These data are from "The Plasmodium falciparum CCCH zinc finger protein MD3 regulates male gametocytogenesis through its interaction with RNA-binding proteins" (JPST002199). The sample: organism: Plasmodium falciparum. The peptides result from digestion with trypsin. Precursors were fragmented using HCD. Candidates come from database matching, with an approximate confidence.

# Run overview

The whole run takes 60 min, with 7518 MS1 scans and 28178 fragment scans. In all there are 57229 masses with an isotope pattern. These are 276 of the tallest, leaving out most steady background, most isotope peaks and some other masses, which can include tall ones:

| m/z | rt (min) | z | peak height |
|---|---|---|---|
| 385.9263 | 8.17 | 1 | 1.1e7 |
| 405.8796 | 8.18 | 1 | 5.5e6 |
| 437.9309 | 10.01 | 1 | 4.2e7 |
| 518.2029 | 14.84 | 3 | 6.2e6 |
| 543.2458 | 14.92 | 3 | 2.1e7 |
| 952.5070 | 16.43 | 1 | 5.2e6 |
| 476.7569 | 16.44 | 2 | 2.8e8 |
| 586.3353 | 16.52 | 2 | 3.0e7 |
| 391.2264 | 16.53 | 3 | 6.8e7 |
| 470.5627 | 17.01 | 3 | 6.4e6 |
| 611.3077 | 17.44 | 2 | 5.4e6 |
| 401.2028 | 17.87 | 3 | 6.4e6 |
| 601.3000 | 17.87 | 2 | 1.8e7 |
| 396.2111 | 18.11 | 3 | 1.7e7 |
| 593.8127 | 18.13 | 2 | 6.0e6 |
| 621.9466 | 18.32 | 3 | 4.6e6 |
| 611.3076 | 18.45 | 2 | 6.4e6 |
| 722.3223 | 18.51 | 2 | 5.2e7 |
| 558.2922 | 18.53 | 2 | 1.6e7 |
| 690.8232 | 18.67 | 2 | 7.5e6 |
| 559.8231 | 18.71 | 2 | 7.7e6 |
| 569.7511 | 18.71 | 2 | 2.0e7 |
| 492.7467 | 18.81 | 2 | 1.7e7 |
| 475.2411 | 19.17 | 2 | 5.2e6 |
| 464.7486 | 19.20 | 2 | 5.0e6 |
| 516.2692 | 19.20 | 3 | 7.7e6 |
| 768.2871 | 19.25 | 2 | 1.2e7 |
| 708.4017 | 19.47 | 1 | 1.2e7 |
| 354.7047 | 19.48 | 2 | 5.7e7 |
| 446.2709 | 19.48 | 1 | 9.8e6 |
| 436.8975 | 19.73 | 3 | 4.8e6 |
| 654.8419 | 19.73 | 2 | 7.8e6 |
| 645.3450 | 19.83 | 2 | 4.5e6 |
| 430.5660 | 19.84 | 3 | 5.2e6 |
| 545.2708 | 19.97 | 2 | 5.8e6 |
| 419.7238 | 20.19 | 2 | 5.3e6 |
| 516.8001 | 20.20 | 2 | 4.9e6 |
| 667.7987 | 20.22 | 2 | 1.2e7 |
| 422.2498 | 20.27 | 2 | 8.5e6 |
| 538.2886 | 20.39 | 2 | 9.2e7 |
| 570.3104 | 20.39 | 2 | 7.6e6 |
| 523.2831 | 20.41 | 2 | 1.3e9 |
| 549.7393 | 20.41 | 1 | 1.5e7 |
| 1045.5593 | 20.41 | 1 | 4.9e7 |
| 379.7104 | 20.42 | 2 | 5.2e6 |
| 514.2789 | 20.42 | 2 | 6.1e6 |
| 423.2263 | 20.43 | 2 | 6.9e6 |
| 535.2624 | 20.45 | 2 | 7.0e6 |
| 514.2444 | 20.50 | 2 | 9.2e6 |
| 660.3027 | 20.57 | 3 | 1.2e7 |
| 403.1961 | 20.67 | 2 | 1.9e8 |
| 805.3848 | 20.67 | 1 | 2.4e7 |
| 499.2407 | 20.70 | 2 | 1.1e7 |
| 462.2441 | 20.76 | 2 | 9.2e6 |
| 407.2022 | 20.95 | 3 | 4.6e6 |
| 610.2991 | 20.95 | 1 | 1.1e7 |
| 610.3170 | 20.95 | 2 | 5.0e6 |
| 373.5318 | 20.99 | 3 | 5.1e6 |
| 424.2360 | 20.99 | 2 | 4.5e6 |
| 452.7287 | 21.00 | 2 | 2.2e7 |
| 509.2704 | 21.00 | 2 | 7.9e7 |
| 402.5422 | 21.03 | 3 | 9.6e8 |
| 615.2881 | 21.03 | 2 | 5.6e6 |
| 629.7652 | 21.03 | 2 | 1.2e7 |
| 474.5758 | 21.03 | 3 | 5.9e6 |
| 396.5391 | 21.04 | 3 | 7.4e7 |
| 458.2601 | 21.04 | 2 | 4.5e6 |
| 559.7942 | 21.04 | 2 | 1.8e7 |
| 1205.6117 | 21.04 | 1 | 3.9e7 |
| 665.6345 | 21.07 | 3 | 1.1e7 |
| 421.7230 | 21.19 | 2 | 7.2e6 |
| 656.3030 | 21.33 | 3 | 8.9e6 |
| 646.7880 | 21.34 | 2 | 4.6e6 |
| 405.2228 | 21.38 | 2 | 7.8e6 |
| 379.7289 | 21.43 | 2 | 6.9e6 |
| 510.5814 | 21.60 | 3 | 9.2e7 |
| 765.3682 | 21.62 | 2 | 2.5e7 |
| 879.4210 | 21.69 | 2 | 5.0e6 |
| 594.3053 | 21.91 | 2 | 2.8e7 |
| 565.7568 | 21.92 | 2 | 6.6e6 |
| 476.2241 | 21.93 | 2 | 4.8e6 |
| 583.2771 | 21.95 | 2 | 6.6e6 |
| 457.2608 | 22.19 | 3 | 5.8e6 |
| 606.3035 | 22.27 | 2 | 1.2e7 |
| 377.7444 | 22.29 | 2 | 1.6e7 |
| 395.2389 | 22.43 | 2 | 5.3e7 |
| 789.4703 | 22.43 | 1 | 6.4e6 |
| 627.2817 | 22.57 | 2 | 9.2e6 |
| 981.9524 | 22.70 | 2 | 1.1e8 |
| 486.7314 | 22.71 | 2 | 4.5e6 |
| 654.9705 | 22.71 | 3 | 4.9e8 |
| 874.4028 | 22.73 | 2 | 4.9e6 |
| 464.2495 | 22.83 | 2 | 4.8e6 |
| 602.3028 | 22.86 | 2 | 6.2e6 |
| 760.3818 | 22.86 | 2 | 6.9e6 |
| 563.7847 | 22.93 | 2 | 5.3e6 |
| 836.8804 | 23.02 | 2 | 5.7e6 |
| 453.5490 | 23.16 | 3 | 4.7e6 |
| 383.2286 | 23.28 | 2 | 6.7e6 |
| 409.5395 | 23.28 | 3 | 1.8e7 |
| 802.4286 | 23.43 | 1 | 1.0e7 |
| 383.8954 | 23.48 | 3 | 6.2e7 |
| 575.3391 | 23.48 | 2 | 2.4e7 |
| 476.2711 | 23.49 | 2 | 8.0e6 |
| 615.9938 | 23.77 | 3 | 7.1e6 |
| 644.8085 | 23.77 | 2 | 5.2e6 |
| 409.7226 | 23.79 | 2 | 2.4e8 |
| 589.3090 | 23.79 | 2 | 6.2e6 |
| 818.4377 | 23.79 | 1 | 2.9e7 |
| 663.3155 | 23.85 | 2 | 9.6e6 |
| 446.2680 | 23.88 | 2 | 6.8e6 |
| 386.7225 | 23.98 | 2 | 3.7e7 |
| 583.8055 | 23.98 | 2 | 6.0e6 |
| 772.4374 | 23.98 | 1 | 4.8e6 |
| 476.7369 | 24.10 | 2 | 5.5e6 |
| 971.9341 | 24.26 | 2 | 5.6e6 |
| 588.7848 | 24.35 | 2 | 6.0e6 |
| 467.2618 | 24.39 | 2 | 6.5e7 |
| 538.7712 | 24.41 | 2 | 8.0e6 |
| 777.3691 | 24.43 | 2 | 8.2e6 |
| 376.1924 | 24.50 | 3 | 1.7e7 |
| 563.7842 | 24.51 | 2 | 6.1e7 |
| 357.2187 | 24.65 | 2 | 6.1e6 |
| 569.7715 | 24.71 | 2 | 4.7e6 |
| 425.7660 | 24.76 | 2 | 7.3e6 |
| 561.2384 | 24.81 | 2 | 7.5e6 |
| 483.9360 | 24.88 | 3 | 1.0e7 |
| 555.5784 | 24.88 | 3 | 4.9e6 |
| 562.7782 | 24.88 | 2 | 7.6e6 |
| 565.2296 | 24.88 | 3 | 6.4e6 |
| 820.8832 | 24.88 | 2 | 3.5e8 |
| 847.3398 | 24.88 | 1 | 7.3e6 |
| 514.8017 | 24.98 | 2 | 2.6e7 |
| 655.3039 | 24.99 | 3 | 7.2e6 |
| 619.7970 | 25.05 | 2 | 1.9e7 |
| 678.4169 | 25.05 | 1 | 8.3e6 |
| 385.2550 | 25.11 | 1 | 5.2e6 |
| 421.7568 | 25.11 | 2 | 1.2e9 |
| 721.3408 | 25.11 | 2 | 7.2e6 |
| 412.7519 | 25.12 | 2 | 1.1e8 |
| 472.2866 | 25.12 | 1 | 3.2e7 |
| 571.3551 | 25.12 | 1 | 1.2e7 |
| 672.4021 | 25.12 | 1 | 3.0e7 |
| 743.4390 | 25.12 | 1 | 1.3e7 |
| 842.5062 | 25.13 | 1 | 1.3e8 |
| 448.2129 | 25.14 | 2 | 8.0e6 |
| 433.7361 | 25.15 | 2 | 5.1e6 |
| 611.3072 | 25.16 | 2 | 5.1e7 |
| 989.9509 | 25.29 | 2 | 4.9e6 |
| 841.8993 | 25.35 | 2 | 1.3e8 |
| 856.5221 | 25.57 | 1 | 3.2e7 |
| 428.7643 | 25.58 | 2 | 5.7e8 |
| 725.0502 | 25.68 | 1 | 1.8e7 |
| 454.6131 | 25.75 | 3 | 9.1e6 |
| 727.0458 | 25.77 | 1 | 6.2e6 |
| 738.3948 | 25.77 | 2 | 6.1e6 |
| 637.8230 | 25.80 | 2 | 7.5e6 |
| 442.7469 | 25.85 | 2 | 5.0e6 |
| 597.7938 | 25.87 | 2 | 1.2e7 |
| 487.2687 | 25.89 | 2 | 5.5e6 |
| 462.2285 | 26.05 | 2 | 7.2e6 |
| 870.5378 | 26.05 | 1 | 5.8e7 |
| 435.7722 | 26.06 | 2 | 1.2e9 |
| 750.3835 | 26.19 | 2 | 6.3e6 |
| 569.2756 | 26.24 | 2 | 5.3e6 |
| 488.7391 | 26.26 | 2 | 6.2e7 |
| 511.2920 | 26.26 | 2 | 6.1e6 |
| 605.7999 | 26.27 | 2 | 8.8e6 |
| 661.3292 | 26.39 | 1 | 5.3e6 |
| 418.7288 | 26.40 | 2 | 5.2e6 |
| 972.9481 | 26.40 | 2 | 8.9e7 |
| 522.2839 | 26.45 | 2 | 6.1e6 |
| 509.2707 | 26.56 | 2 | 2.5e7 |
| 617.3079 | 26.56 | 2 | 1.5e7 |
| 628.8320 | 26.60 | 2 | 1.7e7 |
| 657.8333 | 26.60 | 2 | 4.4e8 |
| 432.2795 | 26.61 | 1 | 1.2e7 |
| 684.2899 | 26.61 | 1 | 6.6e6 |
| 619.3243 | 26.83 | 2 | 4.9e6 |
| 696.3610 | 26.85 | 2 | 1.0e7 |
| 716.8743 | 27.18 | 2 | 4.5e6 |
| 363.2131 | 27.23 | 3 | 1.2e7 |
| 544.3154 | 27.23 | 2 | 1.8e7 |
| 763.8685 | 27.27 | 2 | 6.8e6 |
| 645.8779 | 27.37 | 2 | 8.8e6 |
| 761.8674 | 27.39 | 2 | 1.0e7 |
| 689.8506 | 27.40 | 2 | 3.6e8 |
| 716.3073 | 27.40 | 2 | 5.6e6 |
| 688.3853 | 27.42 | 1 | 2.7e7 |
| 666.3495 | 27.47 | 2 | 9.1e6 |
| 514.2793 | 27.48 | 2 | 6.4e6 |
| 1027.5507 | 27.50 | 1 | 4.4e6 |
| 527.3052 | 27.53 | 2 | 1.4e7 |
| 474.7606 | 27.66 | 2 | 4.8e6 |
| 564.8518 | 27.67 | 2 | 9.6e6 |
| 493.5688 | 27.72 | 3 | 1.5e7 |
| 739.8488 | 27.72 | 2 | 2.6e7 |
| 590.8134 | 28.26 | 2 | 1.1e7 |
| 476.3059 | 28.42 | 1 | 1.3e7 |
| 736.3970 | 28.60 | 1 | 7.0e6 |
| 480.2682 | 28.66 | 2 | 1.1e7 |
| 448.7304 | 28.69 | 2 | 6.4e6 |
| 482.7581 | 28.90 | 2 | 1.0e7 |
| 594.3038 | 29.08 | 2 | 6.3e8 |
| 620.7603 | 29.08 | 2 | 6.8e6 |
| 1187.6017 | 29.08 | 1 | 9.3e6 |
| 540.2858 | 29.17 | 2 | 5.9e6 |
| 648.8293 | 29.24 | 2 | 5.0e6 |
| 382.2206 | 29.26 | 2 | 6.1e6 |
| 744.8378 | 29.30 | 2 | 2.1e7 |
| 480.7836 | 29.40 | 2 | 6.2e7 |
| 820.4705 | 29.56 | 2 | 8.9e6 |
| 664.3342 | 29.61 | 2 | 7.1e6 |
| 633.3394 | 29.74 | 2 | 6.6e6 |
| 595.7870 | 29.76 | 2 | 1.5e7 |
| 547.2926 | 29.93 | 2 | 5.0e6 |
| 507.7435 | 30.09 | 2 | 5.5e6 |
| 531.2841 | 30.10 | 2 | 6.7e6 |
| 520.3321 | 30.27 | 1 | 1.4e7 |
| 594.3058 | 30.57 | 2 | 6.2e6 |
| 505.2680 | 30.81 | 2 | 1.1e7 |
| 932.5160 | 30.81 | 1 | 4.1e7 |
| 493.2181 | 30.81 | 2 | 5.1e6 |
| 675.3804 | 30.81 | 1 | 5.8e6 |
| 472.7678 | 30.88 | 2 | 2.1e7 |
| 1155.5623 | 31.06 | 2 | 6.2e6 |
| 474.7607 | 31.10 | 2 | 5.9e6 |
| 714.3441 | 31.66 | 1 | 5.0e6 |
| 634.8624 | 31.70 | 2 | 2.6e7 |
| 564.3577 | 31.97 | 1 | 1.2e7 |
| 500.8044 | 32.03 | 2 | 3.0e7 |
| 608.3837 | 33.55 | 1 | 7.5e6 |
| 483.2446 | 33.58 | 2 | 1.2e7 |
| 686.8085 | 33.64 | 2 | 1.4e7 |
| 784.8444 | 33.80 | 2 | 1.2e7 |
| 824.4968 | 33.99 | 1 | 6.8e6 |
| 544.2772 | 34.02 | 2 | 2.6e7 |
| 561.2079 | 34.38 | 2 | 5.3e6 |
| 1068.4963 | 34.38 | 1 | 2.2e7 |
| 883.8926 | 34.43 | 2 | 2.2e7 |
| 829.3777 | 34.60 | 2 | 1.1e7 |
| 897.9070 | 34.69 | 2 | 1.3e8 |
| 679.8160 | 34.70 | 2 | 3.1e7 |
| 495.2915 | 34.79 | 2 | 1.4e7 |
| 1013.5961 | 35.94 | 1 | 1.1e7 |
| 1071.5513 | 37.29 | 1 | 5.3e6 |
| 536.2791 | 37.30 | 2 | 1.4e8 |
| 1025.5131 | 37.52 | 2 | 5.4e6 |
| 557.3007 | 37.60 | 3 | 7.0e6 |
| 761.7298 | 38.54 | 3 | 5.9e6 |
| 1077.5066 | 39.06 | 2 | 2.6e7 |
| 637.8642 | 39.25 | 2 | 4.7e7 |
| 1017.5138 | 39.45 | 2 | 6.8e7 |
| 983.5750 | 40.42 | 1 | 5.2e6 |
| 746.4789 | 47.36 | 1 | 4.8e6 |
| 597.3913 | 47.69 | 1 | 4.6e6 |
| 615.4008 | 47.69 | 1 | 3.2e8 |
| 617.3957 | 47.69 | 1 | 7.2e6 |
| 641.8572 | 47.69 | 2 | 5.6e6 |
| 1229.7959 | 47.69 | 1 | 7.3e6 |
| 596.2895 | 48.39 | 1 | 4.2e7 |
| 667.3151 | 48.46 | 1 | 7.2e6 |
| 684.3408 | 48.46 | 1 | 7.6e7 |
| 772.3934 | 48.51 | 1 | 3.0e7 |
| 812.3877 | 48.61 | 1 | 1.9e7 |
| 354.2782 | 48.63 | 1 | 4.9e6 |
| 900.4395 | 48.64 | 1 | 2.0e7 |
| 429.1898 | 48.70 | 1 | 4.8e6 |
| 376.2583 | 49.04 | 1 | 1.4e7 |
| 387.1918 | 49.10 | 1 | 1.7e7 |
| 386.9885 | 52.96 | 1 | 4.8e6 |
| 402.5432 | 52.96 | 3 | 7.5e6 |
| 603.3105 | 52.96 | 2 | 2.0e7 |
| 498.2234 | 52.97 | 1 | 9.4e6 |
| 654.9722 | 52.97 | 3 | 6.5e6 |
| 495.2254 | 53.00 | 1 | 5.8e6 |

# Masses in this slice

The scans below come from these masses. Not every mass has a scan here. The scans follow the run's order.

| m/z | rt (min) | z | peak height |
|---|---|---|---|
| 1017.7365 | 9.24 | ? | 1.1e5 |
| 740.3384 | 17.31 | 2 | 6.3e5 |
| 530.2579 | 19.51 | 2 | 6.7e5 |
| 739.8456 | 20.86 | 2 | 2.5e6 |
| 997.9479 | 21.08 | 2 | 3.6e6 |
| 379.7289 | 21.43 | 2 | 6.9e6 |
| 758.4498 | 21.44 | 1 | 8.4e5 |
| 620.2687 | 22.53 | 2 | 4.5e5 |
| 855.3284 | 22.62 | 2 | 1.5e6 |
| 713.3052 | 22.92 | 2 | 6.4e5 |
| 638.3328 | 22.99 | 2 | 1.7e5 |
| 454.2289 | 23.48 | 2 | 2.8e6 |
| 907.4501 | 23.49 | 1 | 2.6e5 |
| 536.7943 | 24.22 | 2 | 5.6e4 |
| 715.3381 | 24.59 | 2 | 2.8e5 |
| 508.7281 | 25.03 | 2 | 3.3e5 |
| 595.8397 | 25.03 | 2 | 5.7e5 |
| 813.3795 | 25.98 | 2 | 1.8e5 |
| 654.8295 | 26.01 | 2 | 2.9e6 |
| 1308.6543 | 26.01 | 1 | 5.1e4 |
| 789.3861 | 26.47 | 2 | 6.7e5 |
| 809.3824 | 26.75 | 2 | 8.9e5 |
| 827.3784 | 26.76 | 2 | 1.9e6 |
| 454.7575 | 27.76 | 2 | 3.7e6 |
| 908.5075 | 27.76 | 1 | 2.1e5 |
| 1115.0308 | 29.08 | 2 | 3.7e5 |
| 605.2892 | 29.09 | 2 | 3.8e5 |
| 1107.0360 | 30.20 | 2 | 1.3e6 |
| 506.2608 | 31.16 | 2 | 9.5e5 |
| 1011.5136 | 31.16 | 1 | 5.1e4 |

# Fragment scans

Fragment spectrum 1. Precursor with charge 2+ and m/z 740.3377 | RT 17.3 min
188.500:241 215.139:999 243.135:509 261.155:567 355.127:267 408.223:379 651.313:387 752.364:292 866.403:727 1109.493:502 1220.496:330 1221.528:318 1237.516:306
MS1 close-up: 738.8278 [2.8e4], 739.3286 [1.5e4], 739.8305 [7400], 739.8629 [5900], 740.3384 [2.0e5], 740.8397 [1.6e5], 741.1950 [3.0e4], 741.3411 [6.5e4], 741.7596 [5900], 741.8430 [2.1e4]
Peaks accounted for:
y2 +NK 261.155
y3 +F 408.223
y5 +NE 651.313
y6 +T 752.364
y7 +N 866.403
y9 +NE 1109.493
b2 +LE 243.135
a2 215.139
Putative peptide: LEQNENTNEFNK, probability 0.99

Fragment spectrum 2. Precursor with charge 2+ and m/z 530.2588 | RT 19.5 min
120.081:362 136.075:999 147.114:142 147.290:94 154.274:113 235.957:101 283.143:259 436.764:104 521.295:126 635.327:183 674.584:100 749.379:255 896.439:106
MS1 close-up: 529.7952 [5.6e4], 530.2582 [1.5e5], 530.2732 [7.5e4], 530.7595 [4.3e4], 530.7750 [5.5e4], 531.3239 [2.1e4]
Peaks accounted for:
y1 +K 147.114
y5 521.295
y6 +N 635.327
y7 +N 749.379
y8 +F 896.439
a2 283.143
immonium F 120.081
immonium Y 136.075
Putative peptide: YFNNSSSIK, probability 0.99

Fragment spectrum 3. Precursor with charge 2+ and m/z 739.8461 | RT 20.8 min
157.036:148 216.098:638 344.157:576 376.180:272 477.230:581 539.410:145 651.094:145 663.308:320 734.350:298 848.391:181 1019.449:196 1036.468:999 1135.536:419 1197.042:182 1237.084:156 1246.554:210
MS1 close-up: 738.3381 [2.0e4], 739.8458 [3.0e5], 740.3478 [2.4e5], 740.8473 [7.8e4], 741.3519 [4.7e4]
Peaks accounted for:
y3 +NDK 376.180
y4 +T 477.230
y5 +W 663.308
y6 +A 734.350
y7 +N 848.391
y9 +ST 1036.468
y10 +V 1135.536
b2 +TN 216.098
b3 +Q 344.157
y9-NH3 1019.449
y11-NH3 1246.554
Putative peptide: TNQVSTNAWTNDK, probability 0.99

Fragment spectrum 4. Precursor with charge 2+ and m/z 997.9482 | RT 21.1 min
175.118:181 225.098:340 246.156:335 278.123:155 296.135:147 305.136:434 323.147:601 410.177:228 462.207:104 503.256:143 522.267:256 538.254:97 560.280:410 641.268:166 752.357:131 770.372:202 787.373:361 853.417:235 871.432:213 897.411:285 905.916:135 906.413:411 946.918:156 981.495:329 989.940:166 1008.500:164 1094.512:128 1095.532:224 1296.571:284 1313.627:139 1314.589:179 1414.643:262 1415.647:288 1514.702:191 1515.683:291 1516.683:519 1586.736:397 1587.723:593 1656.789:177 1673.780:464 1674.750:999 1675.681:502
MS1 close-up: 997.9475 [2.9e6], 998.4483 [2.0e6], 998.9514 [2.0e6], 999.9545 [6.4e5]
Peaks accounted for: -
Putative peptide: unknown

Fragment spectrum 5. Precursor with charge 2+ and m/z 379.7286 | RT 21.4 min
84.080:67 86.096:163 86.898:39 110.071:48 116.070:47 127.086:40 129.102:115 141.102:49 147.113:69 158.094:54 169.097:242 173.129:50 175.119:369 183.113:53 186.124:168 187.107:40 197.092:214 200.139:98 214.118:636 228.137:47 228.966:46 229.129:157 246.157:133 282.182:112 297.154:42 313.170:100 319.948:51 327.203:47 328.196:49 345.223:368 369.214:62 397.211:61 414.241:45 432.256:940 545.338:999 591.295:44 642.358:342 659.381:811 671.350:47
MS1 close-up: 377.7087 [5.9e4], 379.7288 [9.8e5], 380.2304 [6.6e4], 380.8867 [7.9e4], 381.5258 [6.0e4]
Peaks accounted for:
y1 +R 175.119
y2 +A 246.157
y3 +V 345.223
y4 +S 432.256
y5 +L 545.338
y6 +N 659.381
b2 +VN 214.118
b3 +L 327.203
y1-NH3 158.094
y2-NH3 229.129
y3-NH3 328.196
y6-NH3 642.358
b2-NH3 197.092
b4-NH3 397.211
a2 186.124
internal-SV-H2O 169.097
internal-SV 187.107
immonium L/I 86.096
Putative peptide: VNLSVAR, probability 0.99

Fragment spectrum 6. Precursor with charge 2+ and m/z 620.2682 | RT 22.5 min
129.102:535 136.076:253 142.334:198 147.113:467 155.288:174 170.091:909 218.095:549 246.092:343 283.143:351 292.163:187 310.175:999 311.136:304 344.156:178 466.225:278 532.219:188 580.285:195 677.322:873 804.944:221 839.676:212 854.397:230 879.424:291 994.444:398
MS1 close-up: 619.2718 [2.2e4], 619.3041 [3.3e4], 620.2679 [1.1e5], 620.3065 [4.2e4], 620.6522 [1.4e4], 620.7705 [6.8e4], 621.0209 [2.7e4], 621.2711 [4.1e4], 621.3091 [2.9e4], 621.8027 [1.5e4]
Peaks accounted for:
y1 +K 147.113
y4 +FGD 466.225
y6 +PN 677.322
y8 +TT 879.424
y9 +D 994.444
b2 +NM 246.092
y1-H2O 129.102
a2 218.095
Putative peptide: NMDTTPNFGDK, probability 0.95

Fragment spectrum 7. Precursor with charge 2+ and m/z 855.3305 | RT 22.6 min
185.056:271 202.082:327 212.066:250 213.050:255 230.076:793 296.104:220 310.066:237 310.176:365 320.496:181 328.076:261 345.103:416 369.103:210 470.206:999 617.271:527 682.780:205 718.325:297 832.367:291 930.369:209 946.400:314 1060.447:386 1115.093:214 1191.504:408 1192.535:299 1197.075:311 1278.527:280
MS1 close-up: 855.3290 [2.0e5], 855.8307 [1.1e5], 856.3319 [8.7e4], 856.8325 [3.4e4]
Peaks accounted for:
y2 +YK 310.176
y3 +C(cam) 470.206
y4 +F 617.271
y5 +T 718.325
y6 +N 832.367
y7 +N 946.400
y8 +N 1060.447
y9 +M 1191.504
y10 +S 1278.527
b2 +ND 230.076
b3 +D 345.103
b2-H2O 212.066
b2-NH3 213.050
b3-NH3 328.076
a2 202.082
Putative peptide: NDDSSMNNNTFC(cam)YK, probability 0.99

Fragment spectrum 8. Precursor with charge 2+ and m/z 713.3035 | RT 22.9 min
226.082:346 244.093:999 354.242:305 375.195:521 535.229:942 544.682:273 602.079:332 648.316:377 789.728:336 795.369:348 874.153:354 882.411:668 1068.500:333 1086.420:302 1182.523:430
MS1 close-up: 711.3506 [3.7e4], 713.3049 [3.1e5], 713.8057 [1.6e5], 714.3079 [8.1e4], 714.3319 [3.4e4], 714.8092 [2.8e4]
Peaks accounted for:
y3 +NNK 375.195
y4 +C(cam) 535.229
y5 +L 648.316
y6 +F 795.369
y7 +S 882.411
y10 +NGE 1182.523
b2 +DQ 244.093
b2-H2O 226.082
Putative peptide: DQNGESFLC(cam)NNK, probability 0.99

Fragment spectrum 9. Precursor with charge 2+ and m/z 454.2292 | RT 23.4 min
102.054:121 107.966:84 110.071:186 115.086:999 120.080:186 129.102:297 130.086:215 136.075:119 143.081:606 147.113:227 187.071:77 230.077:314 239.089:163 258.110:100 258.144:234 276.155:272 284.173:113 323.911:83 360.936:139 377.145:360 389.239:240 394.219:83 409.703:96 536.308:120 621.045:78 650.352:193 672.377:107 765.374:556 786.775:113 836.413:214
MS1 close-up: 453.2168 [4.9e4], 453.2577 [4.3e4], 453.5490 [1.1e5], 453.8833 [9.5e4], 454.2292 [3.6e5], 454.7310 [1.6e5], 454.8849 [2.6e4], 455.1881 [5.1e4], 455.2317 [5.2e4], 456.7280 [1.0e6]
Peaks accounted for:
y1 +K 147.113
y2 +E 276.155
y3 +L 389.239
y4 +F 536.308
y5 +N 650.352
y6 +D 765.374
y7 +A 836.413
b2 +AA 143.081
b3 +D 258.110
y1-H2O 129.102
y1-NH3 130.086
y2-H2O 258.144
y7-H2O²⁺ 409.703
a2 115.086
internal-AD 187.071
internal-DN 230.077
internal-DNF 377.145
immonium E 102.054
immonium F 120.080
Putative peptide: AADNFLEK, probability 0.99

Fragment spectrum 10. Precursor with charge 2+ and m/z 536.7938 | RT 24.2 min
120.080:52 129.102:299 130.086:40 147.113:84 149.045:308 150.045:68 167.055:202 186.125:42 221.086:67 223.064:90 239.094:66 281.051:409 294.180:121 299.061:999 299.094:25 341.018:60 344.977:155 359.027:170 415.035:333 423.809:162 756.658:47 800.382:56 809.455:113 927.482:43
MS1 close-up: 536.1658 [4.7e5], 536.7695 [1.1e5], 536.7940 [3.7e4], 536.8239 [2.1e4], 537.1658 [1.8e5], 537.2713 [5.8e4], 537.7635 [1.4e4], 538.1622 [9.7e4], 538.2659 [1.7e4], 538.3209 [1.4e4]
Peaks accounted for: -
Putative peptide: no reliable match

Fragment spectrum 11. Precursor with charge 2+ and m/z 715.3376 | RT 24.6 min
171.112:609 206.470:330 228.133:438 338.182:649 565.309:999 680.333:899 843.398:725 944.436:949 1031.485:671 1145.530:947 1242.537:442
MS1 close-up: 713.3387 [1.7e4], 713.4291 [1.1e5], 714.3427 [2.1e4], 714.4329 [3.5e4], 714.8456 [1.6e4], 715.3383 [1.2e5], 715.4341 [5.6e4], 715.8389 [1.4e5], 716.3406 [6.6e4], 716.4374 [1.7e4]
Peaks accounted for:
y2 +YR 338.182
y4 +NI 565.309
y5 +D 680.333
y6 +Y 843.398
y7 +T 944.436
y8 +S 1031.485
y9 +N 1145.530
b2 +GI 171.112
y10-NH3 1242.537
internal-IN 228.133
Putative peptide: GINNSTYDNIYR, probability 0.99

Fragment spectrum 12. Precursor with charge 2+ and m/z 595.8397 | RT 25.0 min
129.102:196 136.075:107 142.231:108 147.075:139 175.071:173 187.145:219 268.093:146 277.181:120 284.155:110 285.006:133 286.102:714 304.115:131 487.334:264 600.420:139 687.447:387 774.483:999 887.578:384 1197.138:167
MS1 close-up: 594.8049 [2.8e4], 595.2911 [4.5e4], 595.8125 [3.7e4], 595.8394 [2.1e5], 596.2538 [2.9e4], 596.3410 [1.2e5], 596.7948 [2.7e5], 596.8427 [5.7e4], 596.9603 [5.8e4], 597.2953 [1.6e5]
Peaks accounted for:
y4 487.334
y5 +I 600.420
y6 +S 687.447
y7 +S 774.483
y8 +L 887.578
b3 +DST 304.115
y1-H2O 129.102
b3-H2O 286.102
a2 175.071
Putative peptide: DSTLSSIAIRK, probability 0.99

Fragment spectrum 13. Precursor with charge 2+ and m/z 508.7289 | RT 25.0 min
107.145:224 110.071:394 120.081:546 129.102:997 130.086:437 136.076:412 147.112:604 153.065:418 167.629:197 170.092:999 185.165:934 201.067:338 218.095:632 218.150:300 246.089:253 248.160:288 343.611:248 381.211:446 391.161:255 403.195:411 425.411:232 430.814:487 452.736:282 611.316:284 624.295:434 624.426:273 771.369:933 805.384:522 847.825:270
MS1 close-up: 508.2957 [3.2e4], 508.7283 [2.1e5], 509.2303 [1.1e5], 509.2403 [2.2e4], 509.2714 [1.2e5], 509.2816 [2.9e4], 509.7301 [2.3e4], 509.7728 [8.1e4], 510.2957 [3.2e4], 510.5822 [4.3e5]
Peaks accounted for:
y1 +K 147.112
y2 +A 218.150
y3 +Y 381.211
y5 +NE 624.295
y6 +F 771.369
b2 +NM 246.089
y1-H2O 129.102
y1-NH3 130.086
a2 218.095
internal-FNE 391.161
immonium F 120.081
immonium Y 136.076
Putative peptide: NMFNEYAK, probability 0.99

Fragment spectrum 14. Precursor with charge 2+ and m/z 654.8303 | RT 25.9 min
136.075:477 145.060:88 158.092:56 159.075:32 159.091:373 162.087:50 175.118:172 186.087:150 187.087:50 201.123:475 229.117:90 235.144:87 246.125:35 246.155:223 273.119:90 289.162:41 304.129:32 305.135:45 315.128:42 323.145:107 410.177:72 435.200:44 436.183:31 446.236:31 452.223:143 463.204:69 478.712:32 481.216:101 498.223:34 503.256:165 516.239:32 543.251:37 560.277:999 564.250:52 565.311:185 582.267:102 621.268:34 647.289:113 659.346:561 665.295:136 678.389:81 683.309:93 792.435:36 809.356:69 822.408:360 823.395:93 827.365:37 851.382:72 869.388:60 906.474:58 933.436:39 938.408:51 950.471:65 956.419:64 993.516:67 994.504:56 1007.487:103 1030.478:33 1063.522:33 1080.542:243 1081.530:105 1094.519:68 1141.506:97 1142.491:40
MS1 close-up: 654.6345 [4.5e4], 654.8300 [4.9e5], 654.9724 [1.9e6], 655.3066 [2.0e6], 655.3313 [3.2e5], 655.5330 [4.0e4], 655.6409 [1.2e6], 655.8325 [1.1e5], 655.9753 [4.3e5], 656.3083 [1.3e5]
Peaks accounted for:
y1 +R 175.118
y2 +N 289.162
y3 +Y 452.223
y4 +I 565.311
y5 +I 678.389
y6 +N 792.435
y7 +N 906.474
y8 +S 993.516
y9 +S 1080.542
b2 +DI 229.117
y1-NH3 158.092
y3-NH3 435.200
y9-NH3 1063.522
a2 201.123
immonium Y 136.075
Putative peptide: DISSNNIIYNR, probability 0.99
Likely co-fragmented peptide: NAHSATTWSGQYVGGAEAR, 3+, precursor 654.97. Ions: b2 186.087, y2 246.155, b3 323.145, b4 410.177, y4 446.236, b5 481.216, y5 503.256, y6 560.277, y7 659.346, b7 683.309, y8 822.408, b8 869.388, y9 950.471, b9 956.419, y10 1007.487, y11 1094.519, b11 1141.506

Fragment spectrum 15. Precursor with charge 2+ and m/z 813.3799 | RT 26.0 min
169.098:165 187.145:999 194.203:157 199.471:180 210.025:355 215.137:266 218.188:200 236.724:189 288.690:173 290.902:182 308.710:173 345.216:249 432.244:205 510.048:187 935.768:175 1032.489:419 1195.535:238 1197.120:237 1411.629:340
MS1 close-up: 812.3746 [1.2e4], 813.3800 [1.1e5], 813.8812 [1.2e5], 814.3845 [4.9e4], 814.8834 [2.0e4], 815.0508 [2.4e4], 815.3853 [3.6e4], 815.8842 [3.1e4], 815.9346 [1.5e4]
Peaks accounted for:
y3 +PTK 345.216
y4 +S 432.244
y9 1032.489
y10 +Y 1195.535
y12 +DT 1411.629
b2 +TL 215.137
a2 187.145
Putative peptide: TLDTYINEEDSPTK, probability 0.90

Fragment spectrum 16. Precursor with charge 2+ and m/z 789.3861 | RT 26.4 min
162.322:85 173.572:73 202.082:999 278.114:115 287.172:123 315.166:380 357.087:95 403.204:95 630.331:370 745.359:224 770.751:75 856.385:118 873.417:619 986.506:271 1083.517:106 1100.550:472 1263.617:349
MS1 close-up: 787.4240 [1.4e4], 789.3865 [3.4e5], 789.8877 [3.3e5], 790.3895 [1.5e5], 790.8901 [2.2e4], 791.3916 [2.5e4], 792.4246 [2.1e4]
Peaks accounted for:
y3 +NNR 403.204
y5 +NI 630.331
y6 +D 745.359
y7 +Q 873.417
y8 +I 986.506
y9 +N 1100.550
y10 +Y 1263.617
b2 +SN 202.082
b3 +I 315.166
y7-NH3 856.385
y9-NH3 1083.517
a3 287.172
internal-YN 278.114
Putative peptide: SNIYNIQDNINNR, probability 0.99

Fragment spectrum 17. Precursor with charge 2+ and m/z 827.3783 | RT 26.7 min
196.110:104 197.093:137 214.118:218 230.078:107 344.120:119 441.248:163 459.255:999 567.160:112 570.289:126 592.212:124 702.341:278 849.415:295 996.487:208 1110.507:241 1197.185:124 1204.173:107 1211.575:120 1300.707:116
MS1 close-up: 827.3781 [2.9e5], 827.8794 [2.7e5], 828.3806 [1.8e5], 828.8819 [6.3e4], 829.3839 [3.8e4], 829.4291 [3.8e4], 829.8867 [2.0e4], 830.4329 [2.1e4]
Peaks accounted for:
y4 459.255
y6 +NE 702.341
y7 +F 849.415
y8 +F 996.487
y9 +N 1110.507
y10 +T 1211.575
b2 +VN 214.118
y4-H2O 441.248
y5-H2O 570.289
b2-H2O 196.110
b2-NH3 197.093
internal-ND 230.078
internal-NND 344.120
Putative peptide: VNNDTNFFNEPTNK, probability 0.99

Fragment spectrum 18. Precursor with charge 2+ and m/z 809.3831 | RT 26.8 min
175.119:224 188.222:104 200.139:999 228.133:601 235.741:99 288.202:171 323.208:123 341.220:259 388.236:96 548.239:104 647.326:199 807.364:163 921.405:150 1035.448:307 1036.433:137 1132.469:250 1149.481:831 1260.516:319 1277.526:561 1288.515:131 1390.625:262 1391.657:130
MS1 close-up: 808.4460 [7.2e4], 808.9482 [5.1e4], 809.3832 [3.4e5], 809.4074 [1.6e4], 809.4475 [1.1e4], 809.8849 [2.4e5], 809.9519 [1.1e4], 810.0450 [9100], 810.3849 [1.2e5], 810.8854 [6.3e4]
Peaks accounted for:
y1 +R 175.119
y2 +I 288.202
y5 +NMN 647.326
y6 +C(cam) 807.364
y7 +N 921.405
y8 +N 1035.448
y9 +N 1149.481
y10 +Q 1277.526
y11 +L 1390.625
b2 +NL 228.133
b3 +L 341.220
y9-NH3 1132.469
y10-NH3 1260.516
b3-H2O 323.208
a2 200.139
Putative peptide: NLLQNNNC(cam)NMNIR, probability 0.99

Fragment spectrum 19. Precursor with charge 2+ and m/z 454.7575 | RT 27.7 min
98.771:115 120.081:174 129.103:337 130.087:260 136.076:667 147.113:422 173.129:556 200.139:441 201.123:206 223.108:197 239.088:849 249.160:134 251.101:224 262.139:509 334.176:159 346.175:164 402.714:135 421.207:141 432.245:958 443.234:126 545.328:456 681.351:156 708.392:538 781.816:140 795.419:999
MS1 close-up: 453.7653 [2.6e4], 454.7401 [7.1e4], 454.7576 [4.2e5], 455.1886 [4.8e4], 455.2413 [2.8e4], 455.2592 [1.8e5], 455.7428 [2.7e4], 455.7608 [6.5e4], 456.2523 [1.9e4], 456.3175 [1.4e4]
Peaks accounted for:
y1 +K 147.113
y2 +D 262.139
y4 +GL 432.245
y5 +I 545.328
y6 +Y 708.392
y7 +S 795.419
b2 +IS 201.123
y1-H2O 129.103
y1-NH3 130.087
b3-H2O 346.175
a2 173.129
internal-SY-CO 223.108
internal-SY 251.101
internal-YIG 334.176
internal-SYIG 421.207
immonium Y 136.076
Putative peptide: ISYIGLDK, probability 0.99

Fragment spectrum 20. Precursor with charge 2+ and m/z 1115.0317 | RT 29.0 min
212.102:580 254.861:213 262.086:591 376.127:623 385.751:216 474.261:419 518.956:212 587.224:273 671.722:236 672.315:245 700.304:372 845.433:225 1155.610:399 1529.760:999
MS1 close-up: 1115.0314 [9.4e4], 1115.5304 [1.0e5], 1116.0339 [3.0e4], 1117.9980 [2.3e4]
Peaks accounted for:
y4 474.261
y8 845.433
y11 +PNV 1155.610
y14 +PNY 1529.760
b2 +M(ox)N 262.086
b3 +N 376.127
b5 +PN 587.224
b6 +I 700.304
a6 672.315
internal-NP 212.102
Putative peptide: M(ox)NNPNIPNYPNVNVSAPETK, probability 0.90

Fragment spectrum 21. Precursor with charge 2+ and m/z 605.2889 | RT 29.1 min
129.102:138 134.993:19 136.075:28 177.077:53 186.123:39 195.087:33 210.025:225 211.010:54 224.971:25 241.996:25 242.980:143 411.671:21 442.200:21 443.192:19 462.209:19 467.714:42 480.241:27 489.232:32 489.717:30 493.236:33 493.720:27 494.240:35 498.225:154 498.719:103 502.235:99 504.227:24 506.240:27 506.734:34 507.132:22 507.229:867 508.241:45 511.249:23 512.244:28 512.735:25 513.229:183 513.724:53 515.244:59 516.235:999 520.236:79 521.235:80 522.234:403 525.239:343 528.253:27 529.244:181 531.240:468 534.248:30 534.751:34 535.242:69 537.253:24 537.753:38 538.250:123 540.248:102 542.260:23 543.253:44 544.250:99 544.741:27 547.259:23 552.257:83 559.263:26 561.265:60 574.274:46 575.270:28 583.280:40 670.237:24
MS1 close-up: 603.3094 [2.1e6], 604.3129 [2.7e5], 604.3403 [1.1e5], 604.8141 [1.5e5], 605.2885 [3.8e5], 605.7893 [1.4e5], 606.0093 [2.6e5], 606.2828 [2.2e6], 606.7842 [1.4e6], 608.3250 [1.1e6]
Peaks accounted for: -
Putative peptide: not identified

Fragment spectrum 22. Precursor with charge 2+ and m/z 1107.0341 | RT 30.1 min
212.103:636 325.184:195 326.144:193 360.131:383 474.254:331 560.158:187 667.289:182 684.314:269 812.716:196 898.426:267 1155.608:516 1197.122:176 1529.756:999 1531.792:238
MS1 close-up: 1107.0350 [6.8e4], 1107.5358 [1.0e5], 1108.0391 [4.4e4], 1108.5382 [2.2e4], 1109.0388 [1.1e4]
Relative to scan 20, the neutral mass is about 16.00 Da lighter. Shared peaks include scan 20's y4, y11 and y14. Moved by the same mass: scan 20's b3 to 360.131, b6 to 684.314.
Peaks accounted for:
y4 474.254
y11 1155.608
y14 +PNY 1529.756
b3 +MNN 360.131
b6 +PNI 684.314
b6-NH3 667.289
internal-NP 212.103
internal-PNI 325.184
internal-NNP 326.144
Putative peptide: MNNPNIPNYPNVNVSAPETK, probability 0.60

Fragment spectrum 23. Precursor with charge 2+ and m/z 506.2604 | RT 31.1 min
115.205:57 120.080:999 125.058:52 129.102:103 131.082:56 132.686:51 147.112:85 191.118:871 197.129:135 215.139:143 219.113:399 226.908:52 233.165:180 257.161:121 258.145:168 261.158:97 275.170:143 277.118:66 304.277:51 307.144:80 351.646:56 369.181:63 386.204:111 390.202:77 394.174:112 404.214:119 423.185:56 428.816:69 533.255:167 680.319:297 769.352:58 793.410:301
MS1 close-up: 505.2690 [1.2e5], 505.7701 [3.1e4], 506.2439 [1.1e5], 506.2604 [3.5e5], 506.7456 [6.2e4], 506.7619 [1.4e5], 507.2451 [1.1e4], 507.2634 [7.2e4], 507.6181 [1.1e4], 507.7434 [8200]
Peaks accounted for:
y1 +K 147.112
y2 +Q 275.170
y3 +E 404.214
y4 +E 533.255
y5 +F 680.319
y6 +L 793.410
b2 +AF 219.113
y1-H2O 129.102
y2-H2O 257.161
y2-NH3 258.145
y3-H2O 386.204
a2 191.118
internal-FL-CO 233.165
internal-FL 261.158
internal-FE 277.118
internal-LFE 390.202
immonium F 120.080
Putative peptide: AFLFEEQK, probability 0.99

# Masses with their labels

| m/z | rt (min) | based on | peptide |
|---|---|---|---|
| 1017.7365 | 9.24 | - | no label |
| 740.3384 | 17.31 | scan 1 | LEQNENTNEFNK |
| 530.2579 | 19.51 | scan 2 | YFNNSSSIK |
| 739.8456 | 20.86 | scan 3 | TNQVSTNAWTNDK |
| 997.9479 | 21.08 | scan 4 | no label |
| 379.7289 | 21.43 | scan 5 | VNLSVAR |
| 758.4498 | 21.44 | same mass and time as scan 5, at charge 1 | VNLSVAR |
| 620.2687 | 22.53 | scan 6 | NMDTTPNFGDK |
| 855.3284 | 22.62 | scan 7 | NDDSSMNNNTFC(cam)YK |
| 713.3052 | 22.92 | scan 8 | DQNGESFLC(cam)NNK |
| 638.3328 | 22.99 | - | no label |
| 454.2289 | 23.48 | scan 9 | AADNFLEK |
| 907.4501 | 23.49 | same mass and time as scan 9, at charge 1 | AADNFLEK |
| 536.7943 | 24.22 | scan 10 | no label |
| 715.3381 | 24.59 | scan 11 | GINNSTYDNIYR |
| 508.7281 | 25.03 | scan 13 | NMFNEYAK |
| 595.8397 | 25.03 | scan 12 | DSTLSSIAIRK |
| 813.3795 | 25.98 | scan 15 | TLDTYINEEDSPTK |
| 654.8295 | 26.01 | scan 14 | DISSNNIIYNR |
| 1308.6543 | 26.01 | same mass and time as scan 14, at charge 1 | DISSNNIIYNR |
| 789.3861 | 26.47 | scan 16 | SNIYNIQDNINNR |
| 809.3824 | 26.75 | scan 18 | NLLQNNNC(cam)NMNIR |
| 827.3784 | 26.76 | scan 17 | VNNDTNFFNEPTNK |
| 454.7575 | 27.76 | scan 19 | ISYIGLDK |
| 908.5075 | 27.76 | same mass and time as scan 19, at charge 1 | ISYIGLDK |
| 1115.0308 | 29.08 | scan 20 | M(ox)NNPNIPNYPNVNVSAPETK |
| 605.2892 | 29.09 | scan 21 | no label |
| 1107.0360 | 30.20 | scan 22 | MNNPNIPNYPNVNVSAPETK (uncertain) |
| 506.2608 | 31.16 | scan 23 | AFLFEEQK |
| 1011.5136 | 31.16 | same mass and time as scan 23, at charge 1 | AFLFEEQK |